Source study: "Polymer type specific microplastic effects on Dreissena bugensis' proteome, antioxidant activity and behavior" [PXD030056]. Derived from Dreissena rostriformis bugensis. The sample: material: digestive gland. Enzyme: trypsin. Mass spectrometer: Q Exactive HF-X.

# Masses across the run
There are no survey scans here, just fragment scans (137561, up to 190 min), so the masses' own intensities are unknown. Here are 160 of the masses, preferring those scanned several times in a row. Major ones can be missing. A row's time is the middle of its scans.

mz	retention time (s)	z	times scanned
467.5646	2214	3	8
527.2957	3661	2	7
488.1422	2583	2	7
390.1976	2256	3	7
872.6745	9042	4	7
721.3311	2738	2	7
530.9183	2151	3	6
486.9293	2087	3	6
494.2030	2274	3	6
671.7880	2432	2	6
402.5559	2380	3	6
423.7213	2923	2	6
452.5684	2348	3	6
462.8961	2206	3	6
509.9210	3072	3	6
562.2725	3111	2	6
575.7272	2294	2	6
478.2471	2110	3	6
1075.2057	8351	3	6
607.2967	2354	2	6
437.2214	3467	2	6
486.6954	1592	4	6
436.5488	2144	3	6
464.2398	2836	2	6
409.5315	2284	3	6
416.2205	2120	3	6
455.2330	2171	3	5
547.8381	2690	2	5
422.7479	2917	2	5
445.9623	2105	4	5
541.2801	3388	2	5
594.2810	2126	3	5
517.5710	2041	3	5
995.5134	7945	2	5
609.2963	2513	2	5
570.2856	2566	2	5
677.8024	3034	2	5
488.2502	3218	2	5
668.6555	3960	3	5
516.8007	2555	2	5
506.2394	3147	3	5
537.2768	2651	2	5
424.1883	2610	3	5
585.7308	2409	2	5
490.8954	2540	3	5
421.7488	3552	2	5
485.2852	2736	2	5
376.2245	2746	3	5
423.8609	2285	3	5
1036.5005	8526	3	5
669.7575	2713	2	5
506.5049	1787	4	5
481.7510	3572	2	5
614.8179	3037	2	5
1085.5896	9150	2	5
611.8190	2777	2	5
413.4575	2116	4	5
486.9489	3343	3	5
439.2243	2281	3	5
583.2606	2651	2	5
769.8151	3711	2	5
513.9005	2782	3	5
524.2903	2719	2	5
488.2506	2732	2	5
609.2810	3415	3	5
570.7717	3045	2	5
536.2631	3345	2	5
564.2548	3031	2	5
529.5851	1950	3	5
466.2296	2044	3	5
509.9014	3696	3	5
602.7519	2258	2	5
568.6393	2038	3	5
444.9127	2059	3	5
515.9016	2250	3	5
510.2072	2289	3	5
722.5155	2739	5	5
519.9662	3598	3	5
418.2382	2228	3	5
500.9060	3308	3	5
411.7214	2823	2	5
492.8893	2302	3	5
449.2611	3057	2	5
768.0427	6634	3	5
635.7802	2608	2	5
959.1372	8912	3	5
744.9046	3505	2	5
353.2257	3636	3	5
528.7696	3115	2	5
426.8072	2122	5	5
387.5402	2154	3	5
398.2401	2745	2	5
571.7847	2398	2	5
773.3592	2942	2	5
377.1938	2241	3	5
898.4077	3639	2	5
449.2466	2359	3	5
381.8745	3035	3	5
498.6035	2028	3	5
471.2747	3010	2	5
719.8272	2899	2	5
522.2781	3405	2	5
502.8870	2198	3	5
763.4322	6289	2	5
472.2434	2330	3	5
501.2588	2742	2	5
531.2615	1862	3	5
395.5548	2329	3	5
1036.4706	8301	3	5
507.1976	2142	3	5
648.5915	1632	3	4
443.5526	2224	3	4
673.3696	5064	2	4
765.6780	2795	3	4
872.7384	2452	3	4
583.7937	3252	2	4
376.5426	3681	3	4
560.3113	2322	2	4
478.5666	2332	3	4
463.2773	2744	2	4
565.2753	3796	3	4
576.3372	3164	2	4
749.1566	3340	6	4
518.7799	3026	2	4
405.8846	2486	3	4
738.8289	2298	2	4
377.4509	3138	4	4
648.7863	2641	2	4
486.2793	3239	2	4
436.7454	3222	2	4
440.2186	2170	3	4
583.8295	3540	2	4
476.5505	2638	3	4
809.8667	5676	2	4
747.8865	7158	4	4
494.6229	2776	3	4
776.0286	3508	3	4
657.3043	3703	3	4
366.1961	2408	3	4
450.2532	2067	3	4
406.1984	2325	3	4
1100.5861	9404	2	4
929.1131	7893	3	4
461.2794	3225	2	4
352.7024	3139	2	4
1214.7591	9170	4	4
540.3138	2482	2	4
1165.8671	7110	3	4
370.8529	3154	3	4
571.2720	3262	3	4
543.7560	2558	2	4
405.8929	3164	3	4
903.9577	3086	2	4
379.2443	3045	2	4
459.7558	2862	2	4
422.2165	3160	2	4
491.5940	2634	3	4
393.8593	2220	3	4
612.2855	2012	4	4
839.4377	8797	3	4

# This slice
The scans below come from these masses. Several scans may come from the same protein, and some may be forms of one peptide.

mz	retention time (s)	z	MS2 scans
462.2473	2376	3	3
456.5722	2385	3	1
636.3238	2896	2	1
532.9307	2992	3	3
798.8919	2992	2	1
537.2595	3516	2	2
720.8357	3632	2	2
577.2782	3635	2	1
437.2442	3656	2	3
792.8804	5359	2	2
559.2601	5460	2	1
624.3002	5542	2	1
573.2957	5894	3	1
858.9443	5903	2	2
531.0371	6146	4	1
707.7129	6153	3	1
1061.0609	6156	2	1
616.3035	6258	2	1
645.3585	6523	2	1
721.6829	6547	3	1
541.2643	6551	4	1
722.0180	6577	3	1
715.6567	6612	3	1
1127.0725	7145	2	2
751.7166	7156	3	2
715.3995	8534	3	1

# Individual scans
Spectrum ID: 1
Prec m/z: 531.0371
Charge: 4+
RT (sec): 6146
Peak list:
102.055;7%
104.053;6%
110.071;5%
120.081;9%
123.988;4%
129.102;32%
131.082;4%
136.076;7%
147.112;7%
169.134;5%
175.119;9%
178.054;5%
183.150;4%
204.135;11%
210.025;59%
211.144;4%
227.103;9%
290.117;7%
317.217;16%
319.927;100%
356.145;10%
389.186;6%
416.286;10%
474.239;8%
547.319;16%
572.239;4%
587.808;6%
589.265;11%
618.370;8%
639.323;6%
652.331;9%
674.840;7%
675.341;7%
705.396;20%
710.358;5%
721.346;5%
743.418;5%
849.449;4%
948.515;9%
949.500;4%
Leading candidate: VKGTDKTFAPEEISAMVLGK 99%
Labelled peaks: 102.055 [immonium E] | 104.053 [immonium M] | 120.081 [immonium F] | 129.102 [y1-H2O] | 147.112 [y1] | 204.135 [y2] | 211.144 [b2-NH3] | 290.117 [int(SAM)] | 317.217 [y3] | 356.145 [int(PEE)] | 389.186 [int(SAMV)] | 416.286 [y4] | 547.319 [y5] | 587.808 [b11 2+] | 618.370 [y6] | 652.331 [b12 2+] | 705.396 [y7] | 948.515 [b9]

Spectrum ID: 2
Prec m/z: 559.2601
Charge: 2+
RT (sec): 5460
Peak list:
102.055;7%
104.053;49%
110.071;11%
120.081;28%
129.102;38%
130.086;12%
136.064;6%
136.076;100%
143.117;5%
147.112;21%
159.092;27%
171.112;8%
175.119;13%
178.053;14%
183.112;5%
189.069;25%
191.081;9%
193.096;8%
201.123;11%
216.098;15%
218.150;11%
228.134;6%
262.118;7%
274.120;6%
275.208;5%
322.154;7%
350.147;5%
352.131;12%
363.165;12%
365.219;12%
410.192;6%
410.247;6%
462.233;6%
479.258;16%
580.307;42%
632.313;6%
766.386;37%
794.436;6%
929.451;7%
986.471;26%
Leading candidate: MGYWTNFAK 99%
Labelled peaks: 104.053 [immonium M] | 120.081 [immonium F] | 129.102 [y1-H2O] | 130.086 [y1-NH3] | 136.076 [immonium Y] | 147.112 [y1] | 159.092 [immonium W] | 189.069 [b2] | 201.123 [y2-NH3] | 216.098 [int(TN)] | 218.150 [y2] | 262.118 [int(NF)] | 322.154 [int(YW-CO)] | 350.147 [int(YW)] | 352.131 [b3] | 363.165 [int(TNF)] | 365.219 [y3] | 462.233 [y4-NH3] | 479.258 [y4] | 580.307 [y5] | 766.386 [y6] | 929.451 [y7] | 986.471 [y8]

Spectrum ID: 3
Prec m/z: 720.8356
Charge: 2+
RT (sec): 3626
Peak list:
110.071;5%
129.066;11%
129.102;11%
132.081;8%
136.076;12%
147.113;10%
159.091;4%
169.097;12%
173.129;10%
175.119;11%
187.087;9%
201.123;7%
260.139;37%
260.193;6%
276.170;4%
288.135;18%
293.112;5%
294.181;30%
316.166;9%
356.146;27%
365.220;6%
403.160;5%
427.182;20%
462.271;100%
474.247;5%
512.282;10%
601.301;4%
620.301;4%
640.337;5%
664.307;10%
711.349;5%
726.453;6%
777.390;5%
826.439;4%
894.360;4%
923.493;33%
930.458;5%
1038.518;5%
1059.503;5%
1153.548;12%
Leading candidate: TWDDPSVQHDIK 90%
Labelled peaks: 110.071 [immonium H] | 129.102 [y1-H2O] | 147.113 [y1] | 159.091 [immonium W] | 260.139 [a2] | 260.193 [y2] | 288.135 [b2] | 403.160 [b3] | 512.282 [y4] | 640.337 [y5] | 664.307 [int(PSVQHD)] | 826.439 [y7] | 923.493 [y8] | 1038.518 [y9] | 1153.548 [y10]

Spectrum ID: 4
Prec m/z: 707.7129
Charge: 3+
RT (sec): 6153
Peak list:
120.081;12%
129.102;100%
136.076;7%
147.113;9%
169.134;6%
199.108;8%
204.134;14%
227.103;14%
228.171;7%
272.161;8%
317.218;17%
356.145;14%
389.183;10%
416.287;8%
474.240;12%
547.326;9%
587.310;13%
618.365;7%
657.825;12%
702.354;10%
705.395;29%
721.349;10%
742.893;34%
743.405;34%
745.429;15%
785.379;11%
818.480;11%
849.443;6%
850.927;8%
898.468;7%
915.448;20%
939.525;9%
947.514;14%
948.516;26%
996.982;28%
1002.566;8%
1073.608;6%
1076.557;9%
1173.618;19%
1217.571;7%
The same neutral mass as scan 1, at another charge and at about the same time. Recurring here: scan 1's b9, y1, y2, y3, y4, y5, y6 and y7.
Leading candidate: VKGTDKTFAPEEISAMVLGK 99%
Labelled peaks: 120.081 [immonium F] | 129.102 [y1-H2O] | 147.113 [y1] | 204.134 [y2] | 228.171 [b2] | 272.161 [int(ISA)] | 317.218 [y3] | 356.145 [int(PEE)] | 389.183 [int(SAMV)] | 416.287 [y4] | 547.326 [y5] | 587.310 [y11 2+] | 618.365 [y6] | 705.395 [y7] | 818.480 [y8] | 947.514 [y9] | 948.516 [b9] | 1076.557 [y10] | 1173.618 [y11]

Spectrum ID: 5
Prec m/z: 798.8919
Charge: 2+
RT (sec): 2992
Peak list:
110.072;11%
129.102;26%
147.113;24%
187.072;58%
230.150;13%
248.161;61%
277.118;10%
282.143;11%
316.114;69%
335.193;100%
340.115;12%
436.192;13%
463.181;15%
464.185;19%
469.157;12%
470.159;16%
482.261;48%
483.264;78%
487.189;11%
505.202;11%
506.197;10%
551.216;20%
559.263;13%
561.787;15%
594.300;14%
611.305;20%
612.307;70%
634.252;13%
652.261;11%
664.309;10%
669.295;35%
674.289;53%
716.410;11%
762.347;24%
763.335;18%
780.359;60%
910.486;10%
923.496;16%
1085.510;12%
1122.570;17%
Compared with scan 3, this peptide measures about 156.11 Da heavier. The peaks in common include scan 3's y1 and y8. Moved by the same mass: that scan's b3 to 559.263 (b4 here).
Leading candidate: RTWDDPSVQHDIK 80%; or something unlisted 20%
Labelled peaks: 110.072 [immonium H] | 129.102 [y1-H2O] | 147.113 [y1] | 559.263 [b4] | 669.295 [b11 2+] | 674.289 [b5] | 923.496 [y8] | 1085.510 [b9]

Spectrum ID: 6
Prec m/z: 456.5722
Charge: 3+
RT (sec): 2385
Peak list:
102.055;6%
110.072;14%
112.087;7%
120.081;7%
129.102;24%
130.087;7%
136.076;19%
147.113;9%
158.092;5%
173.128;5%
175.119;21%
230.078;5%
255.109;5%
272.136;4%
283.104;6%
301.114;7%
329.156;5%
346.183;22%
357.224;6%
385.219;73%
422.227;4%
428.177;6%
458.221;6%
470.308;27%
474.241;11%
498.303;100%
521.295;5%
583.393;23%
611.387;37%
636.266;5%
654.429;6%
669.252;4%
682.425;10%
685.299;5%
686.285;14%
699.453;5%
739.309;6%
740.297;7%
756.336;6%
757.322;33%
Leading candidate: RVEIIAN(-nh3)DQGNR 70%; or something unlisted 30%
Labelled peaks: 102.055 [immonium E] | 112.087 [immonium R-NH3] | 120.081 [b2-NH3 2+] | 158.092 [y1-NH3] | 175.119 [y1] | 272.136 [y2-NH3] | 301.114 [int(DQG)] | 329.156 [y3-NH3] | 346.183 [y3] | 357.224 [a3] | 385.219 [b3] | 470.308 [a4] | 474.241 [y4] | 498.303 [b4] | 583.393 [a5] | 611.387 [b5] | 654.429 [a6] | 669.252 [y6-NH3] | 682.425 [b6] | 686.285 [y6] | 739.309 [y7-H2O] | 740.297 [y7-NH3] | 757.322 [y7]

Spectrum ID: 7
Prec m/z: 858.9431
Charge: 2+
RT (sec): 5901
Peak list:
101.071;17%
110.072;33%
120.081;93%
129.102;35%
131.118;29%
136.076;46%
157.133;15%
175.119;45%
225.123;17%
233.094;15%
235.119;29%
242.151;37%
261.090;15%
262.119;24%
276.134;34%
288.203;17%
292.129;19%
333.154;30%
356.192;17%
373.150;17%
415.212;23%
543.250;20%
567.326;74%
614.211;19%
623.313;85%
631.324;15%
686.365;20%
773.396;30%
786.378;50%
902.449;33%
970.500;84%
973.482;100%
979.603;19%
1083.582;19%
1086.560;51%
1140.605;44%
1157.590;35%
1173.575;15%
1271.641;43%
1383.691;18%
Leading candidate: GLFQNAIAESGTLHMK 99%
Labelled peaks: 101.071 [immonium Q] | 110.072 [immonium H] | 120.081 [immonium F] | 129.102 [y1-H2O] | 415.212 [y3] | 631.324 [b6] | 686.365 [y6] | 773.396 [y7] | 973.482 [y9] | 1086.560 [y10] | 1157.590 [y11] | 1271.641 [y12]

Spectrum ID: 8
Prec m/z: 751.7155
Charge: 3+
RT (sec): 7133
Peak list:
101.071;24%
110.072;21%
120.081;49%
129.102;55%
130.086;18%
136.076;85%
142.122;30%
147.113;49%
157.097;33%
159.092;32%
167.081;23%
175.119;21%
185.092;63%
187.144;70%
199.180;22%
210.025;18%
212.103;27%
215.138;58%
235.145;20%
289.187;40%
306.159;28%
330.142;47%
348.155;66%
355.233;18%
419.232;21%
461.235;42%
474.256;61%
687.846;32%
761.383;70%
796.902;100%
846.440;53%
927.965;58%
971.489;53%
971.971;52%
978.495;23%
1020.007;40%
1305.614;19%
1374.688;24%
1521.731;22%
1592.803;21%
Leading candidate: ITPSYVAFSED(me)GERLIGDAAK 35%; or ITPSYVAFSE(me)DGERLIGDAAK 20%; or ITPSYVAFSEDGE(me)RLIGDAAK 20%; or ITPSYVAFSEDGER(me)LIGDAAK 15%; or something unlisted 10%
Localization is not certain.
Labelled peaks (top candidate): 120.081 [immonium F] | 129.102 [y1-H2O] | 130.086 [y1-NH3] | 136.076 [immonium Y] | 147.113 [y1] | 157.097 [int(PS-CO)] | 167.081 [int(PS-H2O)] | 185.092 [int(PS)] | 187.144 [a2] | 215.138 [b2] | 289.187 [y3] | 330.142 [int(PSY-H2O)] | 348.155 [int(PSY)] | 461.235 [y5] | 687.846 [y13 2+] | 761.383 [y14 2+] | 796.902 [y15 2+] | 846.440 [y16 2+] | 927.965 [y17 2+] | 971.489 [y18 2+] | 1020.007 [y19 2+] | 1374.688 [y13] | 1521.731 [y14] | 1592.803 [y15]

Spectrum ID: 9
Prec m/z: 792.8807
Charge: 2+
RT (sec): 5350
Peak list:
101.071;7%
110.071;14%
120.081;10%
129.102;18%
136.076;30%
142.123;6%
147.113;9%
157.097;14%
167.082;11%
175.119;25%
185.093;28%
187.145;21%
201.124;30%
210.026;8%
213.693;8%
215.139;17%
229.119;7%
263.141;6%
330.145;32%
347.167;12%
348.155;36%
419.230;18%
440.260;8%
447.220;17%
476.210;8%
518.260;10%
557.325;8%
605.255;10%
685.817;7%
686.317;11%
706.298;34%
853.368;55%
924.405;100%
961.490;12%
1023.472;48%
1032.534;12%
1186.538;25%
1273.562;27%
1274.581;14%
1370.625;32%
Leading candidate: ITPSYVAFSE(me)DGER 60%; or something unlisted 40%
Labelled peaks: 120.081 [immonium F] | 136.076 [immonium Y] | 157.097 [int(PS-CO)] | 167.082 [int(PS-H2O)] | 175.119 [y1] | 185.093 [int(PS)] | 187.145 [a2] | 215.139 [b2] | 263.141 [int(YV)] | 330.145 [int(PSY-H2O)] | 348.155 [int(PSY)] | 476.210 [y4] | 518.260 [int(PSYVA)] | 685.817 [y12 2+] | 686.317 [y12 2+ M+1] | 706.298 [y6] | 853.368 [y7] | 924.405 [y8] | 1023.472 [y9] | 1186.538 [y10] | 1273.562 [y11] | 1370.625 [y12]

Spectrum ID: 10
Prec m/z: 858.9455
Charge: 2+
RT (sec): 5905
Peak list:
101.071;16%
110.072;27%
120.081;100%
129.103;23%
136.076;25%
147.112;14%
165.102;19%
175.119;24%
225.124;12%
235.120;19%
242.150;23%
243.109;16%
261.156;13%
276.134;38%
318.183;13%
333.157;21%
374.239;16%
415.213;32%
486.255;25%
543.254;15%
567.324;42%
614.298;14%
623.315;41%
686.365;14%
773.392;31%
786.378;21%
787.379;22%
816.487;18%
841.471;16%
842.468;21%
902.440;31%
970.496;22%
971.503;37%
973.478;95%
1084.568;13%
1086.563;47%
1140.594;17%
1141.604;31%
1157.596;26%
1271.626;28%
The same precursor as scan 7 and at about the same time. Shared peaks include scan 7's y3, y6, y7, y9, y10, y11 and y12.
Leading candidate: GLFQNAIAESGTLHMK 90%
Labelled peaks: 101.071 [immonium Q] | 110.072 [immonium H] | 120.081 [immonium F] | 129.103 [y1-H2O] | 147.112 [y1] | 243.109 [int(QN)] | 276.134 [int(FQ)] | 318.183 [b3] | 415.213 [y3] | 543.254 [b5-NH3] | 614.298 [b6-NH3] | 686.365 [y6] | 773.392 [y7] | 902.440 [y8] | 973.478 [y9] | 1086.563 [y10] | 1157.596 [y11] | 1271.626 [y12]

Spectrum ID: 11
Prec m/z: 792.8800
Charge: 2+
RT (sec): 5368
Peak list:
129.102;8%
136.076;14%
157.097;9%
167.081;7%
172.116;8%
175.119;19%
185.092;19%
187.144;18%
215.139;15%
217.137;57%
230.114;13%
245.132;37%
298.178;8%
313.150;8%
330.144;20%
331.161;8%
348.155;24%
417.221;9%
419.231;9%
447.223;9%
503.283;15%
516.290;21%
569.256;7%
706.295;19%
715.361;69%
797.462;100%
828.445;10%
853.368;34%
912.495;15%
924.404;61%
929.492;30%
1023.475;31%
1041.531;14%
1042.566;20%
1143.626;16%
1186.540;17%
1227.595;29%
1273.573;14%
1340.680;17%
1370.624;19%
Leading candidate: ITPSYVAFSED(me)GER 40%; or ITPSYVAFSE(me)DGER 25%; or ITPSYVAFSEDGE(me)R 25%
Localization is not certain.
Labelled peaks (top candidate): 136.076 [immonium Y] | 175.119 [y1] | 187.144 [a2] | 215.139 [b2] | 330.144 [int(PSY-H2O)] | 348.155 [int(PSY)] | 447.223 [int(PSYV)] | 706.295 [y6] | 853.368 [y7] | 924.404 [y8] | 1023.475 [y9] | 1186.540 [y10] | 1273.573 [y11] | 1370.624 [y12]

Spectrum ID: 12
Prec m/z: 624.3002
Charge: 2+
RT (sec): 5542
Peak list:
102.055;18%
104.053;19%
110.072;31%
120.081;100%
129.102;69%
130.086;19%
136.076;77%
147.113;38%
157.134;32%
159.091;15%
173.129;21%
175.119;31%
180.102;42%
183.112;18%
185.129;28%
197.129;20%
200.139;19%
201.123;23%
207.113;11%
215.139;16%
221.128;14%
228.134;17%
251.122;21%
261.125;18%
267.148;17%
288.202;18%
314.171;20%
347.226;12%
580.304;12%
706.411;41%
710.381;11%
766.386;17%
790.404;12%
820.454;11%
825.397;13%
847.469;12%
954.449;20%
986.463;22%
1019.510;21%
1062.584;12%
Leading candidate: IM(ox)GYWTNFAK with an M+1 precursor 75%; or something unlisted 25%
Labelled peaks: 104.053 [immonium M] | 120.081 [immonium F] | 129.102 [y1-H2O] | 130.086 [y1-NH3] | 136.076 [immonium Y] | 147.113 [y1] | 159.091 [immonium W] | 197.129 [b2-CH4SO] | 200.139 [y2-H2O] | 201.123 [y2-NH3] | 261.125 [b2] | 580.304 [y5] | 766.386 [y6] | 986.463 [y8]

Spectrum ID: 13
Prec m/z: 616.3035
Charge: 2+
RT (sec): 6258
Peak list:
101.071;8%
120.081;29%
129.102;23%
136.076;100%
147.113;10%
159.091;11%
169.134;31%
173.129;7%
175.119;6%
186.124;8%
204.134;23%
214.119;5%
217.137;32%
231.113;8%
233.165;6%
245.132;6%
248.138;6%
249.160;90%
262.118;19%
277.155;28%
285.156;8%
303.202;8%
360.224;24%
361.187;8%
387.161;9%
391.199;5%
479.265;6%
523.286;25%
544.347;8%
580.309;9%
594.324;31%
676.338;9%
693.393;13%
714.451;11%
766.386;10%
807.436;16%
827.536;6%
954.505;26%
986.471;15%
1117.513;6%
Leading candidate: IMGYWTNFAK with an M+1 precursor 95%
Labelled peaks: 120.081 [immonium F] | 129.102 [y1-H2O] | 136.076 [immonium Y] | 147.113 [y1] | 159.091 [immonium W] | 217.137 [a2] | 245.132 [b2] | 479.265 [y4] | 580.309 [y5] | 766.386 [y6] | 986.471 [y8] | 1117.513 [y9]

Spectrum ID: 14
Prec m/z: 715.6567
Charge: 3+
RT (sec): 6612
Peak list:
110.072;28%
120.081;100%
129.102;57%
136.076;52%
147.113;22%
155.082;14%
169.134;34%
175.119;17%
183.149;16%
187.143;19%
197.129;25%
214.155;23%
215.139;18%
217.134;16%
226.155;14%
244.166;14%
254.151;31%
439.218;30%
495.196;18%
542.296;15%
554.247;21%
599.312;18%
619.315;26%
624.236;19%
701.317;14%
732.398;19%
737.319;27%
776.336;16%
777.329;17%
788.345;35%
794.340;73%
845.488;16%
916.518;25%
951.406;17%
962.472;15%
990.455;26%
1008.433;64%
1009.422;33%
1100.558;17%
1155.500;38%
Leading candidate: ANHGDELGPVFGYSFDYEK 99%
Labelled peaks: 110.072 [immonium H] | 120.081 [immonium F] | 129.102 [y1-H2O] | 136.076 [immonium Y] | 147.113 [y1] | 155.082 [int(GP)] | 169.134 [int(PV-CO)] | 197.129 [int(PV)] | 254.151 [int(GPV)] | 439.218 [y3] | 495.196 [b5] | 554.247 [y4] | 624.236 [b6] | 701.317 [y5] | 737.319 [b7] | 776.336 [b8-H2O] | 788.345 [y6] | 794.340 [b8] | 951.406 [y7] | 962.472 [a10] | 990.455 [b10] | 1008.433 [y8] | 1155.500 [y9]

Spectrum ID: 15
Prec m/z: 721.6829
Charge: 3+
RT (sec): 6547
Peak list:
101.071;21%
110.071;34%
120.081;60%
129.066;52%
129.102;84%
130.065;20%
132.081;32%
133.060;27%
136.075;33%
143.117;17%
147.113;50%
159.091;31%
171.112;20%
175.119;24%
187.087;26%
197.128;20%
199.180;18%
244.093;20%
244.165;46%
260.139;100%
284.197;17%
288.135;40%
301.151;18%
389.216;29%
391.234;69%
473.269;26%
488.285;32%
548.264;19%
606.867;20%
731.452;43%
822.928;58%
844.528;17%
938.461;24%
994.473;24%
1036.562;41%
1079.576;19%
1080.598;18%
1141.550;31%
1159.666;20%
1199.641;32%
Leading candidate: TWDDPSVQHDIKYWPFK with an M+1 precursor 75%; or something unlisted 25%
Labelled peaks: 101.071 [immonium Q] | 110.071 [immonium H] | 120.081 [immonium F] | 129.102 [y1-H2O] | 136.075 [immonium Y] | 147.113 [y1] | 159.091 [immonium W] | 260.139 [a2] | 288.135 [b2] | 391.234 [y3] | 822.928 [y13 2+] | 1079.576 [y8-NH3]

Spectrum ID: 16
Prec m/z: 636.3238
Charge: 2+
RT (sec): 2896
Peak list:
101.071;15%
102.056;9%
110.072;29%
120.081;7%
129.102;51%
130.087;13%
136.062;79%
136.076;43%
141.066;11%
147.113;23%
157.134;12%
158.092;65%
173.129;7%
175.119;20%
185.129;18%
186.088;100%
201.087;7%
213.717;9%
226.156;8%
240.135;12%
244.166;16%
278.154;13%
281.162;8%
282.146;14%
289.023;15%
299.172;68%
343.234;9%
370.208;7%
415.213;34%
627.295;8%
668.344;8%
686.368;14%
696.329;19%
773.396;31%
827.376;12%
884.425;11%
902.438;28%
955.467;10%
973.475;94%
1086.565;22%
Compared with scan 7, the neutral mass is about 445.24 Da lighter. Shared peaks include that scan's y3, y6, y7, y9 and y10. Moved by the same mass: that scan's b6 to 186.088 (b2 here).
Leading candidate: NAIAESGTLHMK 99%
Labelled peaks: 102.056 [immonium E] | 110.072 [immonium H] | 129.102 [y1-H2O] | 130.087 [y1-NH3] | 147.113 [y1] | 157.134 [int(AI-CO)] | 158.092 [a2] | 185.129 [int(AI)] | 186.088 [b2] | 201.087 [int(AE)] | 278.154 [y2] | 281.162 [b3-H2O] | 282.146 [b3-NH3] | 299.172 [b3] | 370.208 [b4] | 415.213 [y3] | 686.368 [y6] | 773.396 [y7] | 884.425 [y8-H2O] | 902.438 [y8] | 955.467 [y9-H2O] | 973.475 [y9] | 1086.565 [y10]

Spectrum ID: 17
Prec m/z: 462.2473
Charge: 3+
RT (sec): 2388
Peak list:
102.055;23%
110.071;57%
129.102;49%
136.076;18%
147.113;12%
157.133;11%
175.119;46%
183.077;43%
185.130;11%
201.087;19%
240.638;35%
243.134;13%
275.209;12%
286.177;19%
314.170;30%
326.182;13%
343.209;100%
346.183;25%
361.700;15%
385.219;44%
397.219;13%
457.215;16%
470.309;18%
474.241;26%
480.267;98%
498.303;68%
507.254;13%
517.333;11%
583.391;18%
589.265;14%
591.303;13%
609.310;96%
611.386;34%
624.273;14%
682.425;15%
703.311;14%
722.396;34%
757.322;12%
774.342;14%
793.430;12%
Leading candidate: RVEIIANDQGNR 99%
Labelled peaks: 102.055 [immonium E] | 175.119 [y1] | 346.183 [y3] | 385.219 [b3] | 457.215 [y4-NH3] | 470.309 [a4] | 474.241 [y4] | 498.303 [b4] | 583.391 [a5] | 589.265 [y5] | 611.386 [b5] | 682.425 [b6] | 703.311 [y6] | 757.322 [y7-NH3] | 774.342 [y7]

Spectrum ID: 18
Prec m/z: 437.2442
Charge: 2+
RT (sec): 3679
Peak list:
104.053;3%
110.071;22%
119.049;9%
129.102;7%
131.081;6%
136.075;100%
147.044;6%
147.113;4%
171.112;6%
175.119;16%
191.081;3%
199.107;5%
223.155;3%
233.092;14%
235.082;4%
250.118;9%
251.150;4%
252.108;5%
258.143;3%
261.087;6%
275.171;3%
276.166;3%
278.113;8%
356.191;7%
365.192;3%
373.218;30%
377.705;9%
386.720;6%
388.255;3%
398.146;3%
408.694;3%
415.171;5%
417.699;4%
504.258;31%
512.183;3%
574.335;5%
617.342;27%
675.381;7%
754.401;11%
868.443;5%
Leading candidate: TPTWLQK 90%
Labelled peaks: 129.102 [y1-H2O] | 147.113 [y1] | 171.112 [a2] | 199.107 [b2] | 258.143 [y2-NH3] | 275.171 [y2] | 386.720 [y6 2+] | 388.255 [y3] | 574.335 [y4] | 675.381 [y5]

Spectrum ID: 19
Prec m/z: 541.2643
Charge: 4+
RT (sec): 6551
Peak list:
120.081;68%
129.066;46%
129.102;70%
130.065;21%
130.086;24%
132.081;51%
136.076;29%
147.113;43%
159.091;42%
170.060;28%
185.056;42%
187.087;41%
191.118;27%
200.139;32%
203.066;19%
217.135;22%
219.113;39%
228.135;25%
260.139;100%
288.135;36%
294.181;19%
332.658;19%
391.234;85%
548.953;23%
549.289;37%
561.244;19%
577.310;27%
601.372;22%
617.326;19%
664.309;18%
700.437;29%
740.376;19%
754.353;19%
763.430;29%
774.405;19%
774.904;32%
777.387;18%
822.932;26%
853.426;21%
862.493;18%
Leading candidate: TWDDPSVQHDIKYWPFK 99%
Labelled peaks: 120.081 [immonium F] | 129.102 [y1-H2O] | 130.086 [y1-NH3] | 136.076 [immonium Y] | 147.113 [y1] | 159.091 [immonium W] | 200.139 [int(VQ-CO)] | 228.135 [int(VQ)] | 260.139 [a2] | 288.135 [b2] | 294.181 [y2] | 391.234 [y3] | 548.953 [y13 3+] | 549.289 [y13 3+ M+1] | 577.310 [y4] | 617.326 [y9 2+] | 664.309 [int(PSVQHD)] | 740.376 [y5] | 774.405 [y12 2+] | 774.904 [y12 2+ M+1] | 822.932 [y13 2+]

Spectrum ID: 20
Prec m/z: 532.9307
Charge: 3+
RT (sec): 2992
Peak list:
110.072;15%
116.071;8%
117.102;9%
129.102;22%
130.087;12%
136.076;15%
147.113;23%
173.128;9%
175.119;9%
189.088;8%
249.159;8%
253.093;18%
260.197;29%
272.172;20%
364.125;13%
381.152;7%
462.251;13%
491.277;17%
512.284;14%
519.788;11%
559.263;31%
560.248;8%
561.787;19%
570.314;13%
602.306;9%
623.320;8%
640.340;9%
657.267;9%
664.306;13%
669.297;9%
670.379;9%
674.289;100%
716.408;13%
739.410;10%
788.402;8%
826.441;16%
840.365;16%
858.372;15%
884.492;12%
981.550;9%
Compared with scan 3, this peptide measures about 156.11 Da heavier. Recurring here: that scan's y1, y2, y4, y5 and y7. Moved by the same mass: that scan's b3 to 559.263 (b4 here).
Leading candidate: RTWDDPSVQHDIK 99%
Labelled peaks: 110.072 [immonium H] | 129.102 [y1-H2O] | 130.087 [y1-NH3] | 147.113 [y1] | 253.093 [int(HD)] | 260.197 [y2] | 381.152 [int(QHD)] | 462.251 [y8 2+] | 512.284 [y4] | 559.263 [b4] | 623.320 [y5-NH3] | 640.340 [y5] | 657.267 [b5-NH3] | 664.306 [int(PSVQHD)] | 669.297 [b11 2+] | 674.289 [b5] | 739.410 [y6] | 826.441 [y7] | 840.365 [b7-H2O] | 858.372 [b7]

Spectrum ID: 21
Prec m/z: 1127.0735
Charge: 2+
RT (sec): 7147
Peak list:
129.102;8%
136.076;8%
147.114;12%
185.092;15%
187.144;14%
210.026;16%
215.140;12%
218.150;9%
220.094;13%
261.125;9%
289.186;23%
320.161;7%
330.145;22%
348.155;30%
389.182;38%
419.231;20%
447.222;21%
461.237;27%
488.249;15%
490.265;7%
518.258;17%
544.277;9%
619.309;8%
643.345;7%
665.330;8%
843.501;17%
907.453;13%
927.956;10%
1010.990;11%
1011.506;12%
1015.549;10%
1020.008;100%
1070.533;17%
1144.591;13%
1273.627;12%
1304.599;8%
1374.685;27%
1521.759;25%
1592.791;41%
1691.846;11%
Leading candidate: ITPSYVAFSE(me)DGERLIGDAAK 70%; or something unlisted 30%
Labelled peaks: 129.102 [y1-H2O] | 136.076 [immonium Y] | 147.114 [y1] | 185.092 [int(PS)] | 187.144 [a2] | 215.140 [b2] | 218.150 [y2] | 289.186 [y3] | 330.145 [int(PSY-H2O)] | 348.155 [int(PSY)] | 447.222 [int(PSYV)] | 461.237 [y5] | 518.258 [int(PSYVA)] | 544.277 [b5-H2O] | 643.345 [b6-H2O] | 665.330 [int(PSYVAF)] | 843.501 [y8] | 927.956 [y17 2+] | 1010.990 [y19-H2O 2+] | 1011.506 [y19-NH3 2+] | 1020.008 [y19 2+] | 1070.533 [y20 2+] | 1144.591 [y11] | 1374.685 [y13] | 1521.759 [y14] | 1592.791 [y15] | 1691.846 [y16]

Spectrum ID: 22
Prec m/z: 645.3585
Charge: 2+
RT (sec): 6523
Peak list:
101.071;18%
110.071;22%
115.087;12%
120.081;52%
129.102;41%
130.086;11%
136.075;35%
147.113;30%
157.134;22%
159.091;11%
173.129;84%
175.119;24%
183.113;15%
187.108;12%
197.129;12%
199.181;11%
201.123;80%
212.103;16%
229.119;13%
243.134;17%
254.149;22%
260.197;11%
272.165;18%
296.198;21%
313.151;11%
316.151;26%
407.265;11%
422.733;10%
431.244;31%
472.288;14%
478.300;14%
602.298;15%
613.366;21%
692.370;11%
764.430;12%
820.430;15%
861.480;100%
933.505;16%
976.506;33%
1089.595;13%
Leading candidate: LSLDPNTAAFLK 99%
Labelled peaks: 120.081 [immonium F] | 129.102 [y1-H2O] | 130.086 [y1-NH3] | 147.113 [y1] | 173.129 [a2] | 183.113 [b2-H2O] | 201.123 [b2] | 212.103 [int(PN)] | 229.119 [int(LD)] | 260.197 [y2] | 296.198 [b3-H2O] | 313.151 [int(PNT)] | 316.151 [int(SLD)] | 407.265 [y3] | 422.733 [y8-NH3 2+] | 431.244 [y8 2+] | 478.300 [y4] | 764.430 [y7] | 861.480 [y8] | 976.506 [y9] | 1089.595 [y10]

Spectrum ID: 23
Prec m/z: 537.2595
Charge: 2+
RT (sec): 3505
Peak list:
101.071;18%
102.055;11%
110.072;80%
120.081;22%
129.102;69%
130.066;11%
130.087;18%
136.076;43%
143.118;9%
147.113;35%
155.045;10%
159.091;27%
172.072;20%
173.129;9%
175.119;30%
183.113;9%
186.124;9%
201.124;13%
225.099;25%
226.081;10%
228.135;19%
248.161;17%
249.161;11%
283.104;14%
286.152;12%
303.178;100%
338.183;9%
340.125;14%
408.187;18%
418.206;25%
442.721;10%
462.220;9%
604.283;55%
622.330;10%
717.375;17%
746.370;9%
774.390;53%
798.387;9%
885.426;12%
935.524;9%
Leading candidate: GNQGLWDQR 99%
Labelled peaks: 101.071 [immonium Q] | 155.045 [b2-NH3] | 159.091 [immonium W] | 172.072 [b2] | 175.119 [y1] | 283.104 [b3-NH3] | 286.152 [y2-NH3] | 303.178 [y2] | 340.125 [b4-NH3] | 418.206 [y3] | 442.721 [y7-H2O 2+] | 604.283 [y4] | 717.375 [y5] | 774.390 [y6] | 885.426 [y7-NH3]

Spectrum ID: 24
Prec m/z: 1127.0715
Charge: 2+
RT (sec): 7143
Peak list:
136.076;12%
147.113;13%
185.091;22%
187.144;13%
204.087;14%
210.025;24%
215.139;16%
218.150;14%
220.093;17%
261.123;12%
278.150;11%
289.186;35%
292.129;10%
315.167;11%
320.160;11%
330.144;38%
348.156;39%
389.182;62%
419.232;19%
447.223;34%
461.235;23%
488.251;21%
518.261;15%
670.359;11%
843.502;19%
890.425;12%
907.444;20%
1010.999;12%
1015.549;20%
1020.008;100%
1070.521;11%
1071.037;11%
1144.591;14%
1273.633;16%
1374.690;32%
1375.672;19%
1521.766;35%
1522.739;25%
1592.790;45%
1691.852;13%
Leading candidate: ITPSYVAFSE(me)DGERLIGDAAK 65%; or something unlisted 35%
Labelled peaks: 136.076 [immonium Y] | 147.113 [y1] | 185.091 [int(PS)] | 187.144 [a2] | 215.139 [b2] | 218.150 [y2] | 289.186 [y3] | 330.144 [int(PSY-H2O)] | 348.156 [int(PSY)] | 447.223 [int(PSYV)] | 461.235 [y5] | 518.261 [int(PSYVA)] | 843.502 [y8] | 1010.999 [y19-H2O 2+] | 1020.008 [y19 2+] | 1070.521 [y20 2+] | 1144.591 [y11] | 1374.690 [y13] | 1521.766 [y14] | 1592.790 [y15] | 1691.852 [y16]

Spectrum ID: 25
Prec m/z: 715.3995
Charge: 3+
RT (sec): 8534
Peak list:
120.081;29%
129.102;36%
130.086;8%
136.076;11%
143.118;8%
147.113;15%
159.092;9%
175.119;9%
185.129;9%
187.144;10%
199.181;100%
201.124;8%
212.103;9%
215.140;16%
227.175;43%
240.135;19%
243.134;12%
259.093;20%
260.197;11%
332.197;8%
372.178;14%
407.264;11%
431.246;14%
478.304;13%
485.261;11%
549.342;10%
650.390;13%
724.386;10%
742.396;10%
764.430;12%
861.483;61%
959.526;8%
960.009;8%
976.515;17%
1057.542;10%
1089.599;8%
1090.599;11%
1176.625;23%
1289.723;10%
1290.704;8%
Compared with scan 22, the neutral mass is about 854.47 Da heavier. Shared peaks include that scan's y2, y3, y4, y7, y8, y8 2+, y9 and y10.
Leading candidate: LLEEIEKLSLDPNTAAFLK 99%
Labelled peaks: 120.081 [immonium F] | 129.102 [y1-H2O] | 130.086 [y1-NH3] | 147.113 [y1] | 199.181 [a2] | 201.124 [int(LS)] | 212.103 [int(PN)] | 215.140 [int(LE-CO)] | 227.175 [b2] | 243.134 [int(LE)] | 259.093 [int(EE)] | 260.197 [y2] | 332.197 [int(AFL)] | 372.178 [int(LEE)] | 407.264 [y3] | 431.246 [y8 2+] | 478.304 [y4] | 485.261 [b4] | 549.342 [y5] | 650.390 [y6] | 764.430 [y7] | 861.483 [y8] | 959.526 [y17 2+] | 976.515 [y9] | 1089.599 [y10] | 1090.599 [y10 M+1] | 1176.625 [y11] | 1289.723 [y12]

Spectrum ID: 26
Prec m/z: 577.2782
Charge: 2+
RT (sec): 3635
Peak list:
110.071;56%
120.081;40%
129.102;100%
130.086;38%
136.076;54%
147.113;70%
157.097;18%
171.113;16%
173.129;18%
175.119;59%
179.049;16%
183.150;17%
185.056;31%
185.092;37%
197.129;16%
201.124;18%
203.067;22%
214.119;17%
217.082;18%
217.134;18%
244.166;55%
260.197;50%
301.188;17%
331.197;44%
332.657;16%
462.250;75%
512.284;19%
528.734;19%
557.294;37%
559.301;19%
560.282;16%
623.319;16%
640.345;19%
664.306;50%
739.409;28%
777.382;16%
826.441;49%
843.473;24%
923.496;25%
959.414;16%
Against scan 3, this peptide measures about 287.11 Da lighter. The peaks in common include scan 3's y1, y2, y4, y5, y7 and y8.
Leading candidate: DDPSVQHDIK 99%
Labelled peaks: 110.071 [immonium H] | 129.102 [y1-H2O] | 130.086 [y1-NH3] | 147.113 [y1] | 203.067 [a2] | 260.197 [y2] | 462.250 [y8 2+] | 512.284 [y4] | 623.319 [y5-NH3] | 640.345 [y5] | 664.306 [int(PSVQHD)] | 739.409 [y6] | 826.441 [y7] | 923.496 [y8]

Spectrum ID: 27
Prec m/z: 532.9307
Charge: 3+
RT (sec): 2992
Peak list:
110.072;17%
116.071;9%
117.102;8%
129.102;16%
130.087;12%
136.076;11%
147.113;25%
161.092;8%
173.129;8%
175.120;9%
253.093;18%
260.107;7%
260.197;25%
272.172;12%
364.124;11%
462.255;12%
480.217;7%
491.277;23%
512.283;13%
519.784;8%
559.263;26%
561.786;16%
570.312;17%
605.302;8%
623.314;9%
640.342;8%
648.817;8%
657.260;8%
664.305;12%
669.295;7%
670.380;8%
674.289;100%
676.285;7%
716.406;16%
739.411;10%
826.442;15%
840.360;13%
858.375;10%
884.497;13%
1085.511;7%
The same precursor as scan 20 and at about the same time. The peaks in common include scan 20's b11 2+, y1, y2, y4, y5, y6, y7 and y8 2+.
Leading candidate: RTWDDPSVQHDIK 99%
Labelled peaks: 110.072 [immonium H] | 129.102 [y1-H2O] | 130.087 [y1-NH3] | 147.113 [y1] | 253.093 [int(HD)] | 260.197 [y2] | 462.255 [y8 2+] | 480.217 [int(VQHD)] | 512.283 [y4] | 559.263 [b4] | 623.314 [y5-NH3] | 640.342 [y5] | 657.260 [b5-NH3] | 664.305 [int(PSVQHD)] | 669.295 [b11 2+] | 674.289 [b5] | 739.411 [y6] | 826.442 [y7] | 840.360 [b7-H2O] | 858.375 [b7] | 1085.511 [b9]

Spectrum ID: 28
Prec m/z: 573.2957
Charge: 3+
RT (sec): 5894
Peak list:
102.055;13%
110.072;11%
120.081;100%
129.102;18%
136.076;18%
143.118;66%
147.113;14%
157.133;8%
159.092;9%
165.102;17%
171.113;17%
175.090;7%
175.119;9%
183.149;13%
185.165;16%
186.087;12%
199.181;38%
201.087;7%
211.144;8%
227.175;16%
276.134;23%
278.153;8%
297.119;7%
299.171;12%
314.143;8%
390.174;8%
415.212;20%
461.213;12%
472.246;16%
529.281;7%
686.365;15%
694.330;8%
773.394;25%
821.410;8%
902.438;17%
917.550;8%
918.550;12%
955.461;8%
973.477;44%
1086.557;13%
Leading candidate: GLFQNAIAESGTLHMK with an M+1 precursor 98%
Labelled peaks: 102.055 [immonium E] | 110.072 [immonium H] | 120.081 [immonium F] | 129.102 [y1-H2O] | 143.118 [a2] | 147.113 [y1] | 171.113 [b2] | 186.087 [int(NA)] | 201.087 [int(AE)] | 276.134 [int(FQ)] | 278.153 [y2] | 299.171 [int(NAI)] | 314.143 [int(QNA)] | 390.174 [int(FQN)] | 415.212 [y3] | 461.213 [int(FQNA)] | 686.365 [y6] | 773.394 [y7] | 902.438 [y8] | 955.461 [y9-H2O] | 973.477 [y9] | 1086.557 [y10]

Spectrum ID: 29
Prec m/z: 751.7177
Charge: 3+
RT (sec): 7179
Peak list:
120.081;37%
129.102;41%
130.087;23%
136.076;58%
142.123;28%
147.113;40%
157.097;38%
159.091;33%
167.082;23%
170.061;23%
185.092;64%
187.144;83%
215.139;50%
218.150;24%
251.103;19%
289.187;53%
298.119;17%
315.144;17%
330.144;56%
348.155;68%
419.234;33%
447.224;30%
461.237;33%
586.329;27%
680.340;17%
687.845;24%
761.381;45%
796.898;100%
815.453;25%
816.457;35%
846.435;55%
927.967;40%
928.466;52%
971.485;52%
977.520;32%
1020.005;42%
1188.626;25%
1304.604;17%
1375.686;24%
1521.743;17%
Leading candidate: ITPSYVAFSED(me)GERLIGDAAK 35%; or ITPSYVAFSE(me)DGERLIGDAAK 20%; or ITPSYVAFSEDGE(me)RLIGDAAK 20%; or ITPSYVAFSEDGER(me)LIGDAAK 15%; or something unlisted 10%
Localization is not certain.
Labelled peaks (top candidate): 120.081 [immonium F] | 129.102 [y1-H2O] | 130.087 [y1-NH3] | 136.076 [immonium Y] | 147.113 [y1] | 157.097 [int(PS-CO)] | 167.082 [int(PS-H2O)] | 185.092 [int(PS)] | 187.144 [a2] | 215.139 [b2] | 218.150 [y2] | 251.103 [int(SY)] | 289.187 [y3] | 330.144 [int(PSY-H2O)] | 348.155 [int(PSY)] | 447.224 [int(PSYV)] | 461.237 [y5] | 680.340 [y19 3+] | 687.845 [y13 2+] | 761.381 [y14 2+] | 796.898 [y15 2+] | 846.435 [y16 2+] | 927.967 [y17 2+] | 928.466 [y17 2+ M+1] | 971.485 [y18 2+] | 1020.005 [y19 2+] | 1521.743 [y14]

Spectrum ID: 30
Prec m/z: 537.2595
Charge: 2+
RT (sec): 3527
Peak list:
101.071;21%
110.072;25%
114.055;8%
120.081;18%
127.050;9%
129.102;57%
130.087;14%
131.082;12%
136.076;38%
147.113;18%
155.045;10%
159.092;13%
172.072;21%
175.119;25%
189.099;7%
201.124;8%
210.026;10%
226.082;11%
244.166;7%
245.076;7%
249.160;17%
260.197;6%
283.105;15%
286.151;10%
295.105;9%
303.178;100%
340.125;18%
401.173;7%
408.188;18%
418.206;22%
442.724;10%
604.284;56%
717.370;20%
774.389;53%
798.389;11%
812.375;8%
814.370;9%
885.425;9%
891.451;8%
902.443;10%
Same precursor as scan 23 and at about the same time. The peaks in common include scan 23's b2, y1, y2, y3, y4, y5 and y6.
Leading candidate: GNQGLWDQR 99%
Labelled peaks: 101.071 [immonium Q] | 155.045 [b2-NH3] | 159.092 [immonium W] | 172.072 [b2] | 175.119 [y1] | 283.105 [b3-NH3] | 286.151 [y2-NH3] | 303.178 [y2] | 340.125 [b4-NH3] | 418.206 [y3] | 442.724 [y7-H2O 2+] | 604.284 [y4] | 717.370 [y5] | 774.389 [y6] | 885.425 [y7-NH3] | 902.443 [y7]

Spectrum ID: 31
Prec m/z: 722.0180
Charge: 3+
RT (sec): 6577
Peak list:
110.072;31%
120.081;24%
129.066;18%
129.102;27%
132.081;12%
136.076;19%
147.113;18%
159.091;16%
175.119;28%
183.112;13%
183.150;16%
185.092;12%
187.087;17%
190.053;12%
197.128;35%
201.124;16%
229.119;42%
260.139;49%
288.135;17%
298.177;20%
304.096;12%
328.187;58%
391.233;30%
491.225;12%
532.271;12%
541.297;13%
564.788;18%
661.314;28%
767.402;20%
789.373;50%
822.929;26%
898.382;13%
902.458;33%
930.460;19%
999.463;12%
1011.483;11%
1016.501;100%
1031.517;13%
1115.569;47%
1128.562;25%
Leading candidate: TWDDPSVQHDIKYWPFK with an M+2 precursor 60%; or something unlisted 40%
Labelled peaks: 110.072 [immonium H] | 120.081 [immonium F] | 129.102 [y1-H2O] | 136.076 [immonium Y] | 147.113 [y1] | 159.091 [immonium W] | 260.139 [a2] | 288.135 [b2] | 391.233 [y3] | 822.929 [y13 2+] | 999.463 [b16-H2O 2+]

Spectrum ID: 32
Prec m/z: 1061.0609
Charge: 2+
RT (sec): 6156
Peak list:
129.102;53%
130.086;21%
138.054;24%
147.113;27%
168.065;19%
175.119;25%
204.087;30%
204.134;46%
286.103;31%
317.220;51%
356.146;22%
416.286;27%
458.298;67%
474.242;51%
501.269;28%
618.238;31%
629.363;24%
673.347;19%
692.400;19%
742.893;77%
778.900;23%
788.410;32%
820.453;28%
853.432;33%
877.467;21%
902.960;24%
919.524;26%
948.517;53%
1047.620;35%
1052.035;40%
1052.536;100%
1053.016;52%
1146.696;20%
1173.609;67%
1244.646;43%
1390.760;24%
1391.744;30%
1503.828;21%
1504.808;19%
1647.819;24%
Same neutral mass as scan 4, at another charge and at about the same time. Shared peaks include scan 4's b9, y1, y2, y3, y4 and y11.
Leading candidate: VKGTDKTFAPEEISAMVLGK 90%
Labelled peaks: 129.102 [y1-H2O] | 130.086 [y1-NH3] | 147.113 [y1] | 204.134 [y2] | 317.220 [y3] | 356.146 [int(PEE)] | 416.286 [y4] | 501.269 [b5] | 629.363 [b6] | 778.900 [b15-H2O 2+] | 853.432 [b16 2+] | 877.467 [b8] | 902.960 [b17 2+] | 948.517 [b9] | 1052.536 [precursor-NH3 2+] | 1173.609 [y11] | 1244.646 [y12] | 1391.744 [y13]

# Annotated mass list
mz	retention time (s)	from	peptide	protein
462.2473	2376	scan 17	RVEIIANDQGNR	Uncharacterized protein (A0A9D4FP92)
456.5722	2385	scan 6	RVEIIAN(-nh3)DQGNR (uncertain)	Uncharacterized protein (A0A9D4FP92), if the peptide is right
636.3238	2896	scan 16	NAIAESGTLHMK	Carboxylesterase type B domain-containing protein (A0A9D3YGE2)
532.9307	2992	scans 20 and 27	RTWDDPSVQHDIK	Uncharacterized protein (A0A9D4FP92)
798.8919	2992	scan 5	RTWDDPSVQHDIK (uncertain)	Uncharacterized protein (A0A9D4FP92), if the peptide is right
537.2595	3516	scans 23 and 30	GNQGLWDQR	Carboxylesterase type B domain-containing protein (A0A9D3YGE2)
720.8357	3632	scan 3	TWDDPSVQHDIK	Uncharacterized protein (A0A9D4FP92)
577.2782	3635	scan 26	DDPSVQHDIK	Uncharacterized protein (A0A9D4FP92)
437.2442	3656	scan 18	TPTWLQK	Carboxylesterase type B domain-containing protein (A0A9D3YGE2)
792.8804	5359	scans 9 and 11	ITPSYVAFSE(me)DGER (uncertain)	a variant or close relative of Uncharacterized protein (A0A9D4FP92), if the peptide is right
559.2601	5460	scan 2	MGYWTNFAK	Carboxylesterase type B domain-containing protein (A0A9D3YGE2)
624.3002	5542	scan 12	IM(ox)GYWTNFAK with an M+1 precursor (uncertain)	Carboxylesterase type B domain-containing protein (A0A9D3YGE2), if the peptide is right
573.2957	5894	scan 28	GLFQNAIAESGTLHMK with an M+1 precursor	Carboxylesterase type B domain-containing protein (A0A9D3YGE2)
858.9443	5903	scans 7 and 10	GLFQNAIAESGTLHMK	Carboxylesterase type B domain-containing protein (A0A9D3YGE2)
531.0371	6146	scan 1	VKGTDKTFAPEEISAMVLGK	Uncharacterized protein (A0A9D4FP92)
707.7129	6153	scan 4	VKGTDKTFAPEEISAMVLGK	Uncharacterized protein (A0A9D4FP92)
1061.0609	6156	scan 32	VKGTDKTFAPEEISAMVLGK	Uncharacterized protein (A0A9D4FP92)
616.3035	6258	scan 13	IMGYWTNFAK with an M+1 precursor	Carboxylesterase type B domain-containing protein (A0A9D3YGE2)
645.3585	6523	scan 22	LSLDPNTAAFLK	Carboxylesterase type B domain-containing protein (A0A9D3YGE2)
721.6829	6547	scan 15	TWDDPSVQHDIKYWPFK with an M+1 precursor (uncertain)	Uncharacterized protein (A0A9D4FP92), if the peptide is right
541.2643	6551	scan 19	TWDDPSVQHDIKYWPFK	Uncharacterized protein (A0A9D4FP92)
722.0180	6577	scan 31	TWDDPSVQHDIKYWPFK with an M+2 precursor (uncertain)	Uncharacterized protein (A0A9D4FP92), if the peptide is right
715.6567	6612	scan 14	ANHGDELGPVFGYSFDYEK	Carboxylesterase type B domain-containing protein (A0A9D3YGE2)
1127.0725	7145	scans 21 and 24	ITPSYVAFSE(me)DGERLIGDAAK (uncertain)	a variant or close relative of Uncharacterized protein (A0A9D4FP92), if the peptide is right
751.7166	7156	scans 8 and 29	ITPSYVAFSED(me)GERLIGDAAK (site uncertain)	a variant or close relative of Uncharacterized protein (A0A9D4FP92)
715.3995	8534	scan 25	LLEEIEKLSLDPNTAAFLK	Carboxylesterase type B domain-containing protein (A0A9D3YGE2)

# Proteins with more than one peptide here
- Scans 1, 3, 4, 8, 11, 17, 19, 20, 26, 27, 29 and 32: 8 peptides of Uncharacterized protein (DPMN_156142, A0A9D4FP92, Dreissena polymorpha) or of its close relatives. Scans 5, 6, 9, 15, 21, 24 and 31 may belong here too.
- Scans 2, 7, 10, 13, 14, 16, 18, 22, 23, 25, 28 and 30: 9 peptides of Carboxylesterase type B domain-containing protein (DPMN_075013, A0A9D3YGE2, Dreissena polymorpha). These scans cover residues 182-190, 233-248, 288-306, 464-489 and 509-518 of its 531 residues. Scan 12 may belong here too.